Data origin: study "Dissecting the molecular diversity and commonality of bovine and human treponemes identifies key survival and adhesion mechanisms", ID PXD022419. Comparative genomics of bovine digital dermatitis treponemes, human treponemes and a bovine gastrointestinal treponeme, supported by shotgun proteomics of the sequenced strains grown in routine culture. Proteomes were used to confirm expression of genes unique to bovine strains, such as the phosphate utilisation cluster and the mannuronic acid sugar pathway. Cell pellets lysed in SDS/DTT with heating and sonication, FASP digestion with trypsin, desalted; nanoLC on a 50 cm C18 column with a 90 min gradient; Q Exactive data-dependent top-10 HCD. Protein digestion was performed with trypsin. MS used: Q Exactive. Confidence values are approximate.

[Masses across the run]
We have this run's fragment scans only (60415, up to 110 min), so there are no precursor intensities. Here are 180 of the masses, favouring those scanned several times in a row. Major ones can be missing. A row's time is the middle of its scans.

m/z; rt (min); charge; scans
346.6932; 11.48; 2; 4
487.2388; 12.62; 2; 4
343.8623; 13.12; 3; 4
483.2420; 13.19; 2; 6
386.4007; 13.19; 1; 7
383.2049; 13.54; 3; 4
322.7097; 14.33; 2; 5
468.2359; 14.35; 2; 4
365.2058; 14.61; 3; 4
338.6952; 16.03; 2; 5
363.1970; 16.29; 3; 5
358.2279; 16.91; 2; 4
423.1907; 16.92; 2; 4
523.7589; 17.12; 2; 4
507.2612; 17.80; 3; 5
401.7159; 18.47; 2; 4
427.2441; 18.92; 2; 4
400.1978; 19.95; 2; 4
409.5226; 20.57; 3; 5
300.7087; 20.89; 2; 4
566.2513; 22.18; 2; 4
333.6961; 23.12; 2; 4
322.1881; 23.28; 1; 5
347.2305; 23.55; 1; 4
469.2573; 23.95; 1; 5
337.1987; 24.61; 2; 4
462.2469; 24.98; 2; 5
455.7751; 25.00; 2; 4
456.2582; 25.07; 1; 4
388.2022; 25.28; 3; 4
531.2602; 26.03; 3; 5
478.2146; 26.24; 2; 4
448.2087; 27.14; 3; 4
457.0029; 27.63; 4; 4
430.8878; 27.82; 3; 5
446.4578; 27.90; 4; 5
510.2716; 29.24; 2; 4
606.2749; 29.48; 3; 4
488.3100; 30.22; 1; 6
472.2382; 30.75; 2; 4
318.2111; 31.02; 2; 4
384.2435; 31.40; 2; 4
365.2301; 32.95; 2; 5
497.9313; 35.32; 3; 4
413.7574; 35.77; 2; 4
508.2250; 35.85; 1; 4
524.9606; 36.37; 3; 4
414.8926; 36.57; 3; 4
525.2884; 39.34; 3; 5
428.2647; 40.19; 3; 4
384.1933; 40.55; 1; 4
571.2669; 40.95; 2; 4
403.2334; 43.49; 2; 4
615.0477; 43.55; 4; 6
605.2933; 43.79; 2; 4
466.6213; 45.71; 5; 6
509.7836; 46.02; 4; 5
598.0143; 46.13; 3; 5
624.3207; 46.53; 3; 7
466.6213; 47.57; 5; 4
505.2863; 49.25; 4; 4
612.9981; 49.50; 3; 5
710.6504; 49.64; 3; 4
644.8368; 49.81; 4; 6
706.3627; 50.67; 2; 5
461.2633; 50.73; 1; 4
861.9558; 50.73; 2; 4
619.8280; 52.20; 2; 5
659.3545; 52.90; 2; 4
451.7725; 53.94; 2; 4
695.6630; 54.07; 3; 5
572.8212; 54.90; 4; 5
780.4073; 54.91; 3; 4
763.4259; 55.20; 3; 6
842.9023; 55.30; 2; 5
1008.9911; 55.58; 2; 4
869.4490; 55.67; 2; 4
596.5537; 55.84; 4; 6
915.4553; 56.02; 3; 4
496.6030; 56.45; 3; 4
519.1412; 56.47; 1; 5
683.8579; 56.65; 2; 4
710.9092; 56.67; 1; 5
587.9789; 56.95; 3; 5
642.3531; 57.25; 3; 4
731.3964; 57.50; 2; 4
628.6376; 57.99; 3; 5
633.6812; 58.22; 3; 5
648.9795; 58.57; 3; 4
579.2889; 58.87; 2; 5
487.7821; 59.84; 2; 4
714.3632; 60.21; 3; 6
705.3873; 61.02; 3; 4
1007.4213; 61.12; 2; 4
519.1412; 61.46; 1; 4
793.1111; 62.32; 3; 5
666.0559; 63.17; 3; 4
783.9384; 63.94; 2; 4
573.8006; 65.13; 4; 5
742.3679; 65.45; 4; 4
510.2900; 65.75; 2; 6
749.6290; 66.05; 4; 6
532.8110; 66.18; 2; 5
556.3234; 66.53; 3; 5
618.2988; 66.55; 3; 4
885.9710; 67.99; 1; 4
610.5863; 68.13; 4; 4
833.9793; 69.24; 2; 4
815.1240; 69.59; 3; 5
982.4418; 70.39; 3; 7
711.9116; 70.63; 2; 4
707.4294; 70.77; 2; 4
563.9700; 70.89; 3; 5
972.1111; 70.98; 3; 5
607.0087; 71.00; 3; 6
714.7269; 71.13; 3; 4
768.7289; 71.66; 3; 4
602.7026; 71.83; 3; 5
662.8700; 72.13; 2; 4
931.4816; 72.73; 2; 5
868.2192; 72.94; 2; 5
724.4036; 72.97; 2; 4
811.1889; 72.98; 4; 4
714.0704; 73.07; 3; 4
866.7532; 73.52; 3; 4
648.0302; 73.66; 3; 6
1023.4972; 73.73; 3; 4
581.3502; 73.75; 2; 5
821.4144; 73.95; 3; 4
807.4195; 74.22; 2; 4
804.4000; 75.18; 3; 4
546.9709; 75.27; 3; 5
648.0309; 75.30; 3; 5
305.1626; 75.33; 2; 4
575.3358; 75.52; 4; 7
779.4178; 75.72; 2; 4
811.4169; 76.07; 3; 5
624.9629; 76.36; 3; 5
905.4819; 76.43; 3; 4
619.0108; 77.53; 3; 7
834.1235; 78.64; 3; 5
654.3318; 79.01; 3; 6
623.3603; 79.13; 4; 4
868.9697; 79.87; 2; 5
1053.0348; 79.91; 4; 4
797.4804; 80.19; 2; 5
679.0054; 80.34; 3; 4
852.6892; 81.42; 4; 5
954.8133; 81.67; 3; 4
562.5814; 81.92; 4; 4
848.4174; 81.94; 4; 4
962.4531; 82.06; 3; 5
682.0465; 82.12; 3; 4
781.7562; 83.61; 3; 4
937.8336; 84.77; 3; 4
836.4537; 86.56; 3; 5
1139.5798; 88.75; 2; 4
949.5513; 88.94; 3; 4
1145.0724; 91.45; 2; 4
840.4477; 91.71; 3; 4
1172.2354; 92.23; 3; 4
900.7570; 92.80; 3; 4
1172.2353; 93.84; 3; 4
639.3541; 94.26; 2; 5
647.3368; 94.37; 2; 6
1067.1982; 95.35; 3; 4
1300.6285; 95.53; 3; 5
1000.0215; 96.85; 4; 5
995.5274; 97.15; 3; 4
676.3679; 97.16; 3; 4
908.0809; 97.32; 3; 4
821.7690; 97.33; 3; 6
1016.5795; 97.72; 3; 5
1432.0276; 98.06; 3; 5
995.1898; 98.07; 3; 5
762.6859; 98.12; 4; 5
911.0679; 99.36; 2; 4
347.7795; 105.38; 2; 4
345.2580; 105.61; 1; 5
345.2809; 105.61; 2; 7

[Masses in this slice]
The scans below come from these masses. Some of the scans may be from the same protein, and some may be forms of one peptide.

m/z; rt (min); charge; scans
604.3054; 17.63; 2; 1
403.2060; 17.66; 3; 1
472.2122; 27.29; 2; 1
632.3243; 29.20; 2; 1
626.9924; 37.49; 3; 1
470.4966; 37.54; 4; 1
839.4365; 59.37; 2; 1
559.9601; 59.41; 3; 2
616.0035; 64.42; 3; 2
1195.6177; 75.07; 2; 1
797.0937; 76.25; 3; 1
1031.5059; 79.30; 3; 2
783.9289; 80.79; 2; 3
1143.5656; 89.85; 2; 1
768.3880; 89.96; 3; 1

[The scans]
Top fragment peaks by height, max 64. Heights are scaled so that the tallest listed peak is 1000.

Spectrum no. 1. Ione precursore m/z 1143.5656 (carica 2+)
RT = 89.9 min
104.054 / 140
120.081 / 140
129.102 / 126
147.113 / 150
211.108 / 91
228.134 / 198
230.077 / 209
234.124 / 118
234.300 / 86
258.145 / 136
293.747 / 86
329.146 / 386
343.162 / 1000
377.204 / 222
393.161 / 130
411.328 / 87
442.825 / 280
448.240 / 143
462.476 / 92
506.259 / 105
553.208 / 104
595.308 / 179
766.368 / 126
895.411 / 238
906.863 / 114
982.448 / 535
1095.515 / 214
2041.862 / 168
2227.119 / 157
Interpretation: INDVMNFMLLLSEGNFATEK - 99%
Assignments:
147.113 → y1
377.204 → y3
448.240 → y4
595.308 → y5
766.368 → y7
895.411 → y8
982.448 → y9
228.134 → b2
343.162 → b3
129.102 → y1-H2O
258.145 → y2-H2O
211.108 → b2-NH3
230.077 → int. ND
329.146 → int. NDV
393.161 → int. MNF
104.054 → imm M
120.081 → imm F

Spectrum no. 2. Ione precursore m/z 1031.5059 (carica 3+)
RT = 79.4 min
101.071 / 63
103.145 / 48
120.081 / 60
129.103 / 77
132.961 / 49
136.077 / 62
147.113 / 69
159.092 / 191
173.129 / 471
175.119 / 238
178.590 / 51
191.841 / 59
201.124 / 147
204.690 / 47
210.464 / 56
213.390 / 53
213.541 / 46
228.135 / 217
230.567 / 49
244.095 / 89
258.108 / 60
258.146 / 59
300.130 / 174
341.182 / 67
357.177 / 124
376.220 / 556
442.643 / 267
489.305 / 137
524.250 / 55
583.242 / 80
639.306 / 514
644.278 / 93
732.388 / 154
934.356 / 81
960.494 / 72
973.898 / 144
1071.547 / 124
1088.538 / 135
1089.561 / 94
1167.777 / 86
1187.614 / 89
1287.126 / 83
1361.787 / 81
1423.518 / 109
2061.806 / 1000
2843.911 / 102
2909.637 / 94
Interpretation: SITGSMDEMASGVVQINNAVQEVNEITQK - 90%
Assignments:
147.113 → y1
376.220 → y3
489.305 → y4
732.388 → y6
960.494 → y8
1088.538 → y9
1187.614 → y10
201.124 → b2
129.103 → y1-H2O
258.146 → y2-NH3
1071.547 → y9-NH3
341.182 → b4-H2O
934.356 → b9-H2O
173.129 → a2
300.130 → int. NNA
357.177 → int. VQE
101.071 → imm Q

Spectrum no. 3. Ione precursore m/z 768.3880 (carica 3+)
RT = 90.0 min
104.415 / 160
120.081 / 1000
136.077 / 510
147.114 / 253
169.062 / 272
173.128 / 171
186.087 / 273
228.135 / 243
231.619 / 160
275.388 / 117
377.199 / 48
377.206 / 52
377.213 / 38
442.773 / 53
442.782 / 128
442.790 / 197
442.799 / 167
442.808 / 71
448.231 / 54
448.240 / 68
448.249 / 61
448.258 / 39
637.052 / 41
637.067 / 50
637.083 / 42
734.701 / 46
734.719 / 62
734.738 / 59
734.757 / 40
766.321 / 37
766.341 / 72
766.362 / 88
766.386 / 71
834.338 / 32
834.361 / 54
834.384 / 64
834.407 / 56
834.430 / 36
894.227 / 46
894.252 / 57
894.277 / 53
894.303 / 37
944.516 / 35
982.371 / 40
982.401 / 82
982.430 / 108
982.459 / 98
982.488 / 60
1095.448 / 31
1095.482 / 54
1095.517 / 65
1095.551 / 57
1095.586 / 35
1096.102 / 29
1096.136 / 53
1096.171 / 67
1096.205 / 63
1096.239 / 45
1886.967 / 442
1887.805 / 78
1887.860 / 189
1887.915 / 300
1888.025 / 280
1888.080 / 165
Interpretation: INDVMNFM[+15.9949]LLLSEGNFATEK with an M+1 precursor - 30% or INDVMN[+0.9840]FM[+15.9949]LLLSEGNFATEK - 25%
The 1 Da shift has two readings: isotope or deamidation.
Assignments, assuming the first:
147.114 → y1
377.206 → y3
448.240 → y4
766.362 → y7
982.459 → y9
1095.517 → y10
228.135 → b2
834.384 → b7
120.081 → imm F

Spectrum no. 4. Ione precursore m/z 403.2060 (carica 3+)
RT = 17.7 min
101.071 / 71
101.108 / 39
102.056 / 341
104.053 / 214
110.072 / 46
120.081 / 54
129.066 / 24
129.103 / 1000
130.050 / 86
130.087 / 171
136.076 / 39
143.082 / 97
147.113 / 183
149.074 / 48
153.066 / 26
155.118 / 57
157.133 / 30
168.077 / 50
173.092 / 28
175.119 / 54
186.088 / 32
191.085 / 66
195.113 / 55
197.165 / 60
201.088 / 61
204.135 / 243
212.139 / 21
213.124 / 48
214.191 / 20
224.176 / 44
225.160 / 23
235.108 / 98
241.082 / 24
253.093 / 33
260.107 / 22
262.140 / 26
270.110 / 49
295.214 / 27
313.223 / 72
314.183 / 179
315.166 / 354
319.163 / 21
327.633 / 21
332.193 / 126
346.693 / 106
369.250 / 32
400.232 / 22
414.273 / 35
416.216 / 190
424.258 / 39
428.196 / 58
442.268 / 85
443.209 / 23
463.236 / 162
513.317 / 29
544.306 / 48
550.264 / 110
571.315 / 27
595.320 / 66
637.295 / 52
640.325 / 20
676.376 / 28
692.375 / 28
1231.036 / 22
Interpretation: KLAEESSMQGK - 99%
Assignments:
147.113 → y1
204.135 → y2
332.193 → y3
463.236 → y4
550.264 → y5
637.295 → y6
313.223 → b3
442.268 → b4
571.315 → b5
129.103 → y1-H2O
130.087 → y1-NH3
314.183 → y3-H2O
315.166 → y3-NH3
224.176 → b2-H2O
225.160 → b2-NH3
295.214 → b3-H2O
424.258 → b4-H2O
213.124 → b4-NH3^2
640.325 → b6-H2O
101.108 → a1
214.191 → a2
414.273 → a4
101.071 → imm Q
102.056 → imm E
104.053 → imm M

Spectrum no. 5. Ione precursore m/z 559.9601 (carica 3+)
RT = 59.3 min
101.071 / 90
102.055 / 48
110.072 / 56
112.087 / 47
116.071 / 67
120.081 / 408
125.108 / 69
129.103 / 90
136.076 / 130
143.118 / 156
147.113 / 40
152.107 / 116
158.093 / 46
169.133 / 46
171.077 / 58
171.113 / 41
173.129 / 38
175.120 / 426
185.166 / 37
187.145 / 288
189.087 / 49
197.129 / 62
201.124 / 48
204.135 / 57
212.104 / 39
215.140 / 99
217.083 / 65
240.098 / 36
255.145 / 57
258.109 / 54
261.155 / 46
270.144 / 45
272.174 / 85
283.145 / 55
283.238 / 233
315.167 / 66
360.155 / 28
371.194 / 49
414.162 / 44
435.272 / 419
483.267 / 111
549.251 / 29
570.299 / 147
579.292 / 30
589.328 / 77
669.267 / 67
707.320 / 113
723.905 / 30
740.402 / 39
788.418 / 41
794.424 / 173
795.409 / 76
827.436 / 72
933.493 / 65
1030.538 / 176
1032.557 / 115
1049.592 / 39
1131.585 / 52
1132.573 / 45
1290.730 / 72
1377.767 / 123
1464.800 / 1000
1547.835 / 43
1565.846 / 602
Interpretation: GIFYQELSGISPNPR - 85%
Assignments:
175.120 → y1
272.174 → y2
483.267 → y4
570.299 → y5
740.402 → y7
827.436 → y8
171.113 → b2
158.093 → y1-NH3
255.145 → y2-NH3
143.118 → a2
371.194 → int. QEL
101.071 → imm Q
102.055 → imm E
112.087 → imm R-NH3
120.081 → imm F
136.076 → imm Y
Apparently also in the isolation window: LTSSLQVRPFDFIR (3+, m/z 560.32): b2 215.140, y3 435.272, y6 794.424, y8 1049.592, y10 1290.730, y11 1377.767, y12 1464.800, y13 1565.846

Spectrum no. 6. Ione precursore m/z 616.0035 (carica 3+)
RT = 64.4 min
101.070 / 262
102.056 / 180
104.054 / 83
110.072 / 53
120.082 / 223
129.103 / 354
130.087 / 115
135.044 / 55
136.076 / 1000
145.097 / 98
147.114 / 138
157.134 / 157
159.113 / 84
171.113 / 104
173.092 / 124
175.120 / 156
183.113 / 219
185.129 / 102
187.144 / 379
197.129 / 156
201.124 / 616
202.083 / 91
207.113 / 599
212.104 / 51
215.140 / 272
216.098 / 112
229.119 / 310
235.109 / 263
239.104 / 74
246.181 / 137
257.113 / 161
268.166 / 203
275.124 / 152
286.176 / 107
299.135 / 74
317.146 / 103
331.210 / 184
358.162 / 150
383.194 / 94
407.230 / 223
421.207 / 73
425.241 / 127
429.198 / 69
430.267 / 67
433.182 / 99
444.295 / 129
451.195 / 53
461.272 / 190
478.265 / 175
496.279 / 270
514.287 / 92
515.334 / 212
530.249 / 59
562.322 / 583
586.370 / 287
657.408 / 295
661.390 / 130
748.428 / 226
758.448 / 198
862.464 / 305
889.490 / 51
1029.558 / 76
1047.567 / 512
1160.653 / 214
Interpretation: EVLTAIEDINSVTSQVK - 99%
Assignments:
147.114 → y1
246.181 → y2
461.272 → y4
562.322 → y5
661.390 → y6
748.428 → y7
862.464 → y8
229.119 → b2
514.287 → b5
129.103 → y1-H2O
130.087 → y1-NH3
425.241 → b4-H2O
496.279 → b5-H2O
102.056 → a1
201.124 → a2
268.166 → int. LTA-H2O
286.176 → int. LTA
299.135 → int. TSQ-H2O
317.146 → int. TSQ
358.162 → int. IED
429.198 → int. AIED
101.070 → imm Q

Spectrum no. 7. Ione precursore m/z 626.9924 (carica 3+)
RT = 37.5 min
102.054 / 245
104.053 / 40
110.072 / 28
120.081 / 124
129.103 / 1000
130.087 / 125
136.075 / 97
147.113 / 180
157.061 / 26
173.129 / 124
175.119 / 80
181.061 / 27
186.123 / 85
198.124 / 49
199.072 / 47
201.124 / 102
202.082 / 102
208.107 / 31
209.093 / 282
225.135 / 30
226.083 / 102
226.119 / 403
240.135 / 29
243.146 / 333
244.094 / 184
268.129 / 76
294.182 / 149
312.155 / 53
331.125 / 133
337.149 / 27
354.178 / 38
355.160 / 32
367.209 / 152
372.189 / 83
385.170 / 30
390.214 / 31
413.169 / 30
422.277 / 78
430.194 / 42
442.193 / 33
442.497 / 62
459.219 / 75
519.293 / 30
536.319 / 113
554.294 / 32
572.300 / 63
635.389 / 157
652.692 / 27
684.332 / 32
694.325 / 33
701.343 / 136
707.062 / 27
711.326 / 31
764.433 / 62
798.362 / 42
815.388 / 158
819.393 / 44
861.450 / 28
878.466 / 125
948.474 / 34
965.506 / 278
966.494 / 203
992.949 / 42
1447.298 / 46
Interpretation: NKESIENVSNEVNKFK - 99%
Assignments:
147.113 → y1
294.182 → y2
422.277 → y3
536.319 → y4
635.389 → y5
764.433 → y6
878.466 → y7
965.506 → y8
243.146 → b2
372.189 → b3
459.219 → b4
572.300 → b5
701.343 → b6
815.388 → b7
129.103 → y1-H2O
130.087 → y1-NH3
519.293 → y4-NH3
861.450 → y7-NH3
948.474 → y8-NH3
225.135 → b2-H2O
226.119 → b2-NH3
354.178 → b3-H2O
355.160 → b3-NH3
442.193 → b4-NH3
554.294 → b5-H2O
798.362 → b7-NH3
173.129 → int. SI-CO
201.124 → int. SI
202.082 → int. SN
226.083 → int. EN-H2O
244.094 → int. EN
331.125 → int. SNE
390.214 → int. NKF
430.194 → int. ENVS
102.054 → imm E
120.081 → imm F

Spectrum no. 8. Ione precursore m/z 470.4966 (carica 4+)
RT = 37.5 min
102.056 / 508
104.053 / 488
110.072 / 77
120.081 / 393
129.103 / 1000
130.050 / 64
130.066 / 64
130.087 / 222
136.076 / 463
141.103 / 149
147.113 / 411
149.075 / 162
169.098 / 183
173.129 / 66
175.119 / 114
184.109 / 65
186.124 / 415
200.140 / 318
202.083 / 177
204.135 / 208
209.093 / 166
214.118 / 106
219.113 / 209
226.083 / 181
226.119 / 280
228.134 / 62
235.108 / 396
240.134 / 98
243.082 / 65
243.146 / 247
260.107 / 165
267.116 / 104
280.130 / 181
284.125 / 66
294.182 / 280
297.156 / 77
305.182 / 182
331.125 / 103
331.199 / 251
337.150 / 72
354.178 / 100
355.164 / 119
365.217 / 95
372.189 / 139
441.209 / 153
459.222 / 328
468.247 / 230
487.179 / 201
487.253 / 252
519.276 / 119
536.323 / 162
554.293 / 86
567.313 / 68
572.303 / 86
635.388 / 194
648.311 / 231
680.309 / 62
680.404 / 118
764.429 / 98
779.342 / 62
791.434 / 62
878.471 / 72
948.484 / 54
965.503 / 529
Same neutral mass as scan 7, at another charge and at about the same time. The peaks in common include scan 7's b5, y1, y2, y4, y5, y6, y7 and y8.
Interpretation: NKESIENVSNEVNKFK - 99%
Assignments:
147.113 → y1
294.182 → y2
536.323 → y4
635.388 → y5
764.429 → y6
878.471 → y7
965.503 → y8
243.146 → b2
372.189 → b3
459.222 → b4
572.303 → b5
129.103 → y1-H2O
130.087 → y1-NH3
948.484 → y8-NH3
226.119 → b2-NH3
354.178 → b3-H2O
355.164 → b3-NH3
441.209 → b4-H2O
554.293 → b5-H2O
331.125 → int. SNE
102.056 → imm E
120.081 → imm F
Apparently also in the isolation window: MQLVYTGK (2+, m/z 470.25): y2 204.135, b2 260.107, y3 305.182, y4 468.247, y5 567.313, y6 680.404

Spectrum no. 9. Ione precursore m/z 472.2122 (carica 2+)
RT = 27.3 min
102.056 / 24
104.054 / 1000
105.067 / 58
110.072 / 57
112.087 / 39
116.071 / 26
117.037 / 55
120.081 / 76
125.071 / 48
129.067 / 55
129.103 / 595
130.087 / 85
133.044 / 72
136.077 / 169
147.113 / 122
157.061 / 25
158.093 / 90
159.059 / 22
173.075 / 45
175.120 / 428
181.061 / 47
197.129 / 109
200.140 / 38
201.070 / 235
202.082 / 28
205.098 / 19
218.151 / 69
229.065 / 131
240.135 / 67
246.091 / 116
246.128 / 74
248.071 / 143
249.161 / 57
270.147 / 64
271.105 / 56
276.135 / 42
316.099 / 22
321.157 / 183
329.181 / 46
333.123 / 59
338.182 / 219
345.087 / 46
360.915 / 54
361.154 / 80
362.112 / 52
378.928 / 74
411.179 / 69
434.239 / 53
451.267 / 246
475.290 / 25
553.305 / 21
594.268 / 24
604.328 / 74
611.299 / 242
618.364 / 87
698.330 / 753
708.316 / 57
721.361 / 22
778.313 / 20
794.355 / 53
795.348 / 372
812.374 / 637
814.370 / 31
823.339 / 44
Interpretation: MNSC[+57.0215]LYR - 99%
Assignments:
175.120 → y1
338.182 → y2
451.267 → y3
611.299 → y4
698.330 → y5
812.374 → y6
246.091 → b2
333.123 → b3
158.093 → y1-NH3
321.157 → y2-NH3
434.239 → y3-NH3
594.268 → y4-NH3
795.348 → y6-NH3
229.065 → b2-NH3
316.099 → b3-NH3
202.082 → int. NS
248.071 → int. SC[+57.0215]
361.154 → int. SC[+57.0215]L
362.112 → int. NSC[+57.0215]
104.054 → imm M
112.087 → imm R-NH3
133.044 → imm C(cam)
136.077 → imm Y

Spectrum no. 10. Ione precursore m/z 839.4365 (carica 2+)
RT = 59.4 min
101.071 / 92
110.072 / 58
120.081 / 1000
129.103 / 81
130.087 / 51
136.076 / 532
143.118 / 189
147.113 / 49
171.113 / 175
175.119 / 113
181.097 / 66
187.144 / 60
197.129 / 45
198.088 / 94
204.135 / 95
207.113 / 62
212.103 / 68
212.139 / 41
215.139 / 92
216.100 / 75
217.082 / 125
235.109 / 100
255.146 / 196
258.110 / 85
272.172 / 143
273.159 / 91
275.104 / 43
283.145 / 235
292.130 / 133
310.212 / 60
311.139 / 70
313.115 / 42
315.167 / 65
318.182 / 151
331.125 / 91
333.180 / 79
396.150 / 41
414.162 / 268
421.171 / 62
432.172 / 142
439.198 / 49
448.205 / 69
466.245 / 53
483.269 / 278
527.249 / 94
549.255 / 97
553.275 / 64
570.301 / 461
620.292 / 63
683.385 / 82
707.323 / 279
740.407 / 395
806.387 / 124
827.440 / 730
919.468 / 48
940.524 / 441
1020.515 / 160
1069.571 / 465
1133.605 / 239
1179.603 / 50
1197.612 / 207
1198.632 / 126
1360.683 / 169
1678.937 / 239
Interpretation: TDNTIITLVSATDEGK - 99%
Assignments:
147.113 → y1
204.135 → y2
333.180 → y3
448.205 → y4
549.255 → y5
620.292 → y6
707.323 → y7
806.387 → y8
919.468 → y9
1020.515 → y10
1133.605 → y11
217.082 → b2
331.125 → b3
432.172 → b4
129.103 → y1-H2O
130.087 → y1-NH3
315.167 → y3-H2O
313.115 → b3-H2O
414.162 → b4-H2O
527.249 → b5-H2O
Apparently also in the isolation window: GIFYQELSGISPNPR (2+, m/z 839.43): b2 171.113, y1 175.119, y2 272.172, b3 318.182, y4 483.269, y5 570.301, y6 683.385, y7 740.407, y8 827.440, y9 940.524, y10 1069.571, y12 1360.683

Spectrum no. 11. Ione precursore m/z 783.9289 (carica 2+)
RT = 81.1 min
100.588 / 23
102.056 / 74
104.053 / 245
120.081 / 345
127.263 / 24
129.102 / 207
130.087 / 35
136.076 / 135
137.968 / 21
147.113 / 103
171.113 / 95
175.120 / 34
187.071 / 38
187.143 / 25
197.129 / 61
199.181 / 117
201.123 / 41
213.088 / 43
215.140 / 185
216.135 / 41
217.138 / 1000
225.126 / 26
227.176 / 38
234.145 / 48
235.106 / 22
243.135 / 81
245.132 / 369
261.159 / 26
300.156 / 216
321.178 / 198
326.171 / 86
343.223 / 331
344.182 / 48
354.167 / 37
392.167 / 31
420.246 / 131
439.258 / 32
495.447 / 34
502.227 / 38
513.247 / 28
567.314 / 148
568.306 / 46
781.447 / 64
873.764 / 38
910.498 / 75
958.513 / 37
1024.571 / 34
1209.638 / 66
Interpretation: MLLGEIETLFVSSK - 99%
Assignments:
147.113 → y1
234.145 → y2
321.178 → y3
420.246 → y4
567.314 → y5
781.447 → y7
910.498 → y8
1209.638 → y11
245.132 → b2
129.102 → y1-H2O
130.087 → y1-NH3
216.135 → y2-H2O
217.138 → a2
171.113 → int. LG
187.071 → int. GE
187.143 → int. TL-CO
197.129 → int. TL-H2O
199.181 → int. LL-CO
215.140 → int. TL
225.126 → int. EI-H2O
227.176 → int. LL
243.135 → int. EI
261.159 → int. LF
300.156 → int. LGE
326.171 → int. IET-H2O
344.182 → int. IET
102.056 → imm E
104.053 → imm M
120.081 → imm F

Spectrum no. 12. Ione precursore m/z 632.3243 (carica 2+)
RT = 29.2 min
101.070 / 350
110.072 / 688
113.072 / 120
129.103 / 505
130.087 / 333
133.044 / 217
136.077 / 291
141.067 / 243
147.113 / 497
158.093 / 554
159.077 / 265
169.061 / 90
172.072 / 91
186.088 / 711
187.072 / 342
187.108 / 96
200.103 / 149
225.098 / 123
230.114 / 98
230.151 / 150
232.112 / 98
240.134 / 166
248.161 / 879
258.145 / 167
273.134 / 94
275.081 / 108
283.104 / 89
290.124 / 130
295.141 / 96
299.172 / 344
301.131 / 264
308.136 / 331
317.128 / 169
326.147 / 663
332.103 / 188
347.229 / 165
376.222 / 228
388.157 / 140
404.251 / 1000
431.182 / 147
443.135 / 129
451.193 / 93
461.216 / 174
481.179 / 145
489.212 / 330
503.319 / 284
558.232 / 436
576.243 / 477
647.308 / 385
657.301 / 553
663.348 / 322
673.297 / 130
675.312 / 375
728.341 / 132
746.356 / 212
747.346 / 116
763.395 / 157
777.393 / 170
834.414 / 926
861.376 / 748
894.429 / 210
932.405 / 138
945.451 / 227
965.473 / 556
Interpretation: NAIAMSNSVTQK - 99%
Assignments:
147.113 → y1
376.222 → y3
763.395 → y7
894.429 → y8
965.473 → y9
186.088 → b2
299.172 → b3
129.103 → y1-H2O
130.087 → y1-NH3
258.145 → y2-NH3
169.061 → b2-NH3
158.093 → a2
101.070 → imm Q

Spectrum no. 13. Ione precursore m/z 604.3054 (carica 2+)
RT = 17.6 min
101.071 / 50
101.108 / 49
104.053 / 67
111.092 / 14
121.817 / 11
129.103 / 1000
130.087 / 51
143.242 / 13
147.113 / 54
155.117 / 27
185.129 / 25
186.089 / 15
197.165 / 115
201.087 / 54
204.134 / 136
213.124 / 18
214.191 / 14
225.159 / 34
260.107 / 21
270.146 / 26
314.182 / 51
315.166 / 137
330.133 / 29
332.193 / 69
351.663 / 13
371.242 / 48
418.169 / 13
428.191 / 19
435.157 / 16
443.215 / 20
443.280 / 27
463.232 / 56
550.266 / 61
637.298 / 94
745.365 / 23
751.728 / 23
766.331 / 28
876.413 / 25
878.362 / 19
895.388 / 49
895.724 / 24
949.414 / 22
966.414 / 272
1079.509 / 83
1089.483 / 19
Same neutral mass as scan 4, at another charge and at about the same time. Shared peaks include that scan's y1, y2, y3, y4, y5 and y6.
Interpretation: KLAEESSMQGK - 99%
Assignments:
147.113 → y1
204.134 → y2
332.193 → y3
463.232 → y4
550.266 → y5
637.298 → y6
766.331 → y7
895.388 → y8
966.414 → y9
1079.509 → y10
745.365 → b7
876.413 → b8
129.103 → y1-H2O
130.087 → y1-NH3
314.182 → y3-H2O
315.166 → y3-NH3
878.362 → y8-NH3
225.159 → b2-NH3
101.108 → a1
214.191 → a2
185.129 → int. LA
186.089 → int. QG
201.087 → int. AE
260.107 → int. MQ
435.157 → int. ESSM
443.215 → int. LAEE
101.071 → imm Q
104.053 → imm M

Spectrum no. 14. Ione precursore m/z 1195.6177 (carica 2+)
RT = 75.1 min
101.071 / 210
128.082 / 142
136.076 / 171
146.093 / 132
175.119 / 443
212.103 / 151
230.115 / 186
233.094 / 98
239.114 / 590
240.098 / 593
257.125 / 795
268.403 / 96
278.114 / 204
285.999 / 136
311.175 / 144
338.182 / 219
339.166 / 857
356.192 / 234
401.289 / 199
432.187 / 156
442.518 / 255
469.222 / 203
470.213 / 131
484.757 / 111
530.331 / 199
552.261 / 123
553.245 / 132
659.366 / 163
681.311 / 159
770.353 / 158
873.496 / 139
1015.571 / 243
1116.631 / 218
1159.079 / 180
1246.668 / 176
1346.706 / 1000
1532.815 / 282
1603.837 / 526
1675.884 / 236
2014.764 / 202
Interpretation: QQVMTQAASVTQ[+0.9840]TAATIEEIIR - 95%
Assignments:
175.119 → y1
401.289 → y3
530.331 → y4
659.366 → y5
873.496 → y7
1015.571 → y9
1116.631 → y10
1346.706 → y12
1532.815 → y14
1603.837 → y15
257.125 → b2
356.192 → b3
239.114 → b2-H2O
240.098 → b2-NH3
338.182 → b3-H2O
339.166 → b3-NH3
469.222 → b4-H2O
470.213 → b4-NH3
770.353 → b7-NH3
101.071 → a1
212.103 → int. TQ-H2O
230.115 → int. TQ
233.094 → int. MT
432.187 → int. MTQA

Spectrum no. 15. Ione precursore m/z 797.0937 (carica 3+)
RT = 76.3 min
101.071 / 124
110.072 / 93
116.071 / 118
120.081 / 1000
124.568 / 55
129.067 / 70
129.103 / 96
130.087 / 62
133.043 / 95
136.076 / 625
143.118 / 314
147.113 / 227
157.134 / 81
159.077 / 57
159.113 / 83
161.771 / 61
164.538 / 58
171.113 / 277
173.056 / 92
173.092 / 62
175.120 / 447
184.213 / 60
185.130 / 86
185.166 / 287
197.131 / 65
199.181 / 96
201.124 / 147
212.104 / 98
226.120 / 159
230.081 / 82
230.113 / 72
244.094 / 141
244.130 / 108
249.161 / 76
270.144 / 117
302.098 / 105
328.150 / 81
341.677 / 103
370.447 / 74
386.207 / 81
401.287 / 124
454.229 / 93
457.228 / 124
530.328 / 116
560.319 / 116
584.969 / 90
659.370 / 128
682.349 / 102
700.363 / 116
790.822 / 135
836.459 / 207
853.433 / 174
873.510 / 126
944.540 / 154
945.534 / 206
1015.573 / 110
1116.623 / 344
Relative to scan 14, this peptide measures about 0.96 Da lighter. The peaks in common include scan 14's y1, y3, y4, y5, y7, y9 and y10.
Interpretation: QQVMTQAASVTQTAATIEEIIR - 90%
Assignments:
175.120 → y1
401.287 → y3
530.328 → y4
659.370 → y5
873.510 → y7
944.540 → y8
1015.573 → y9
1116.623 → y10
101.071 → a1

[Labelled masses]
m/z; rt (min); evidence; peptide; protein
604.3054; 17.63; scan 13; KLAEESSMQGK; Methyl-accepting chemotaxis protein signaling domain protein (A0A0B7GRK5)
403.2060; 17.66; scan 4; KLAEESSMQGK; Methyl-accepting chemotaxis protein signaling domain protein (A0A0B7GRK5)
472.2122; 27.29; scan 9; MNSC[+57.0215]LYR; Methyl-accepting chemotaxis protein signaling domain protein (A0A0B7GRK5)
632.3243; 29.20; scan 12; NAIAMSNSVTQK; Methyl-accepting chemotaxis protein signaling domain protein (A0A0B7GRK5)
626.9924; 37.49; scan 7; NKESIENVSNEVNKFK; Methyl-accepting chemotaxis protein signaling domain protein (A0A0B7GRK5)
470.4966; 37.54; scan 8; NKESIENVSNEVNKFK; Methyl-accepting chemotaxis protein signaling domain protein (A0A0B7GRK5)
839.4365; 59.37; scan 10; TDNTIITLVSATDEGK; Methyl-accepting chemotaxis protein signaling domain protein (A0A0B7GRK5)
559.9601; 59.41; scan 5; GIFYQELSGISPNPR; bdhA
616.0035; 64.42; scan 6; EVLTAIEDINSVTSQVK; Methyl-accepting chemotaxis protein signaling domain protein (A0A0B7GRK5)
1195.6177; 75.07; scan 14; QQVMTQAASVTQ[+0.9840]TAATIEEIIR; Methyl-accepting chemotaxis protein signaling domain protein (A0A0B7GRK5)
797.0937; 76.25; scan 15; QQVMTQAASVTQTAATIEEIIR; Methyl-accepting chemotaxis protein signaling domain protein (A0A0B7GRK5)
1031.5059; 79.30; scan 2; SITGSMDEMASGVVQINNAVQEVNEITQK; Methyl-accepting chemotaxis protein signaling domain protein (A0A0B7GRK5)
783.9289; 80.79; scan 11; MLLGEIETLFVSSK; Methyl-accepting chemotaxis protein signaling domain protein (A0A0B7GRK5)
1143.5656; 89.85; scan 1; INDVMNFMLLLSEGNFATEK; Methyl-accepting chemotaxis protein signaling domain protein (A0A0B7GRK5)
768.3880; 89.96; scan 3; INDVMNFM[+15.9949]LLLSEGNFATEK with an M+1 precursor (only a guess); Methyl-accepting chemotaxis protein signaling domain protein (A0A0B7GRK5), if the peptide is right

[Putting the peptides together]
- Scans 1, 2, 4, 6, 7, 8, 9, 10, 11, 12, 13, 14 and 15: 10 peptides of Methyl-accepting chemotaxis protein signaling domain protein (TPHV1_140011, A0A0B7GRK5, Treponema phagedenis). These scans cover residues 242-261, 328-349, 389-416, 468-478, 486-499, 535-551 and 577-628 of its 628 residues. Scan 3 may belong here too.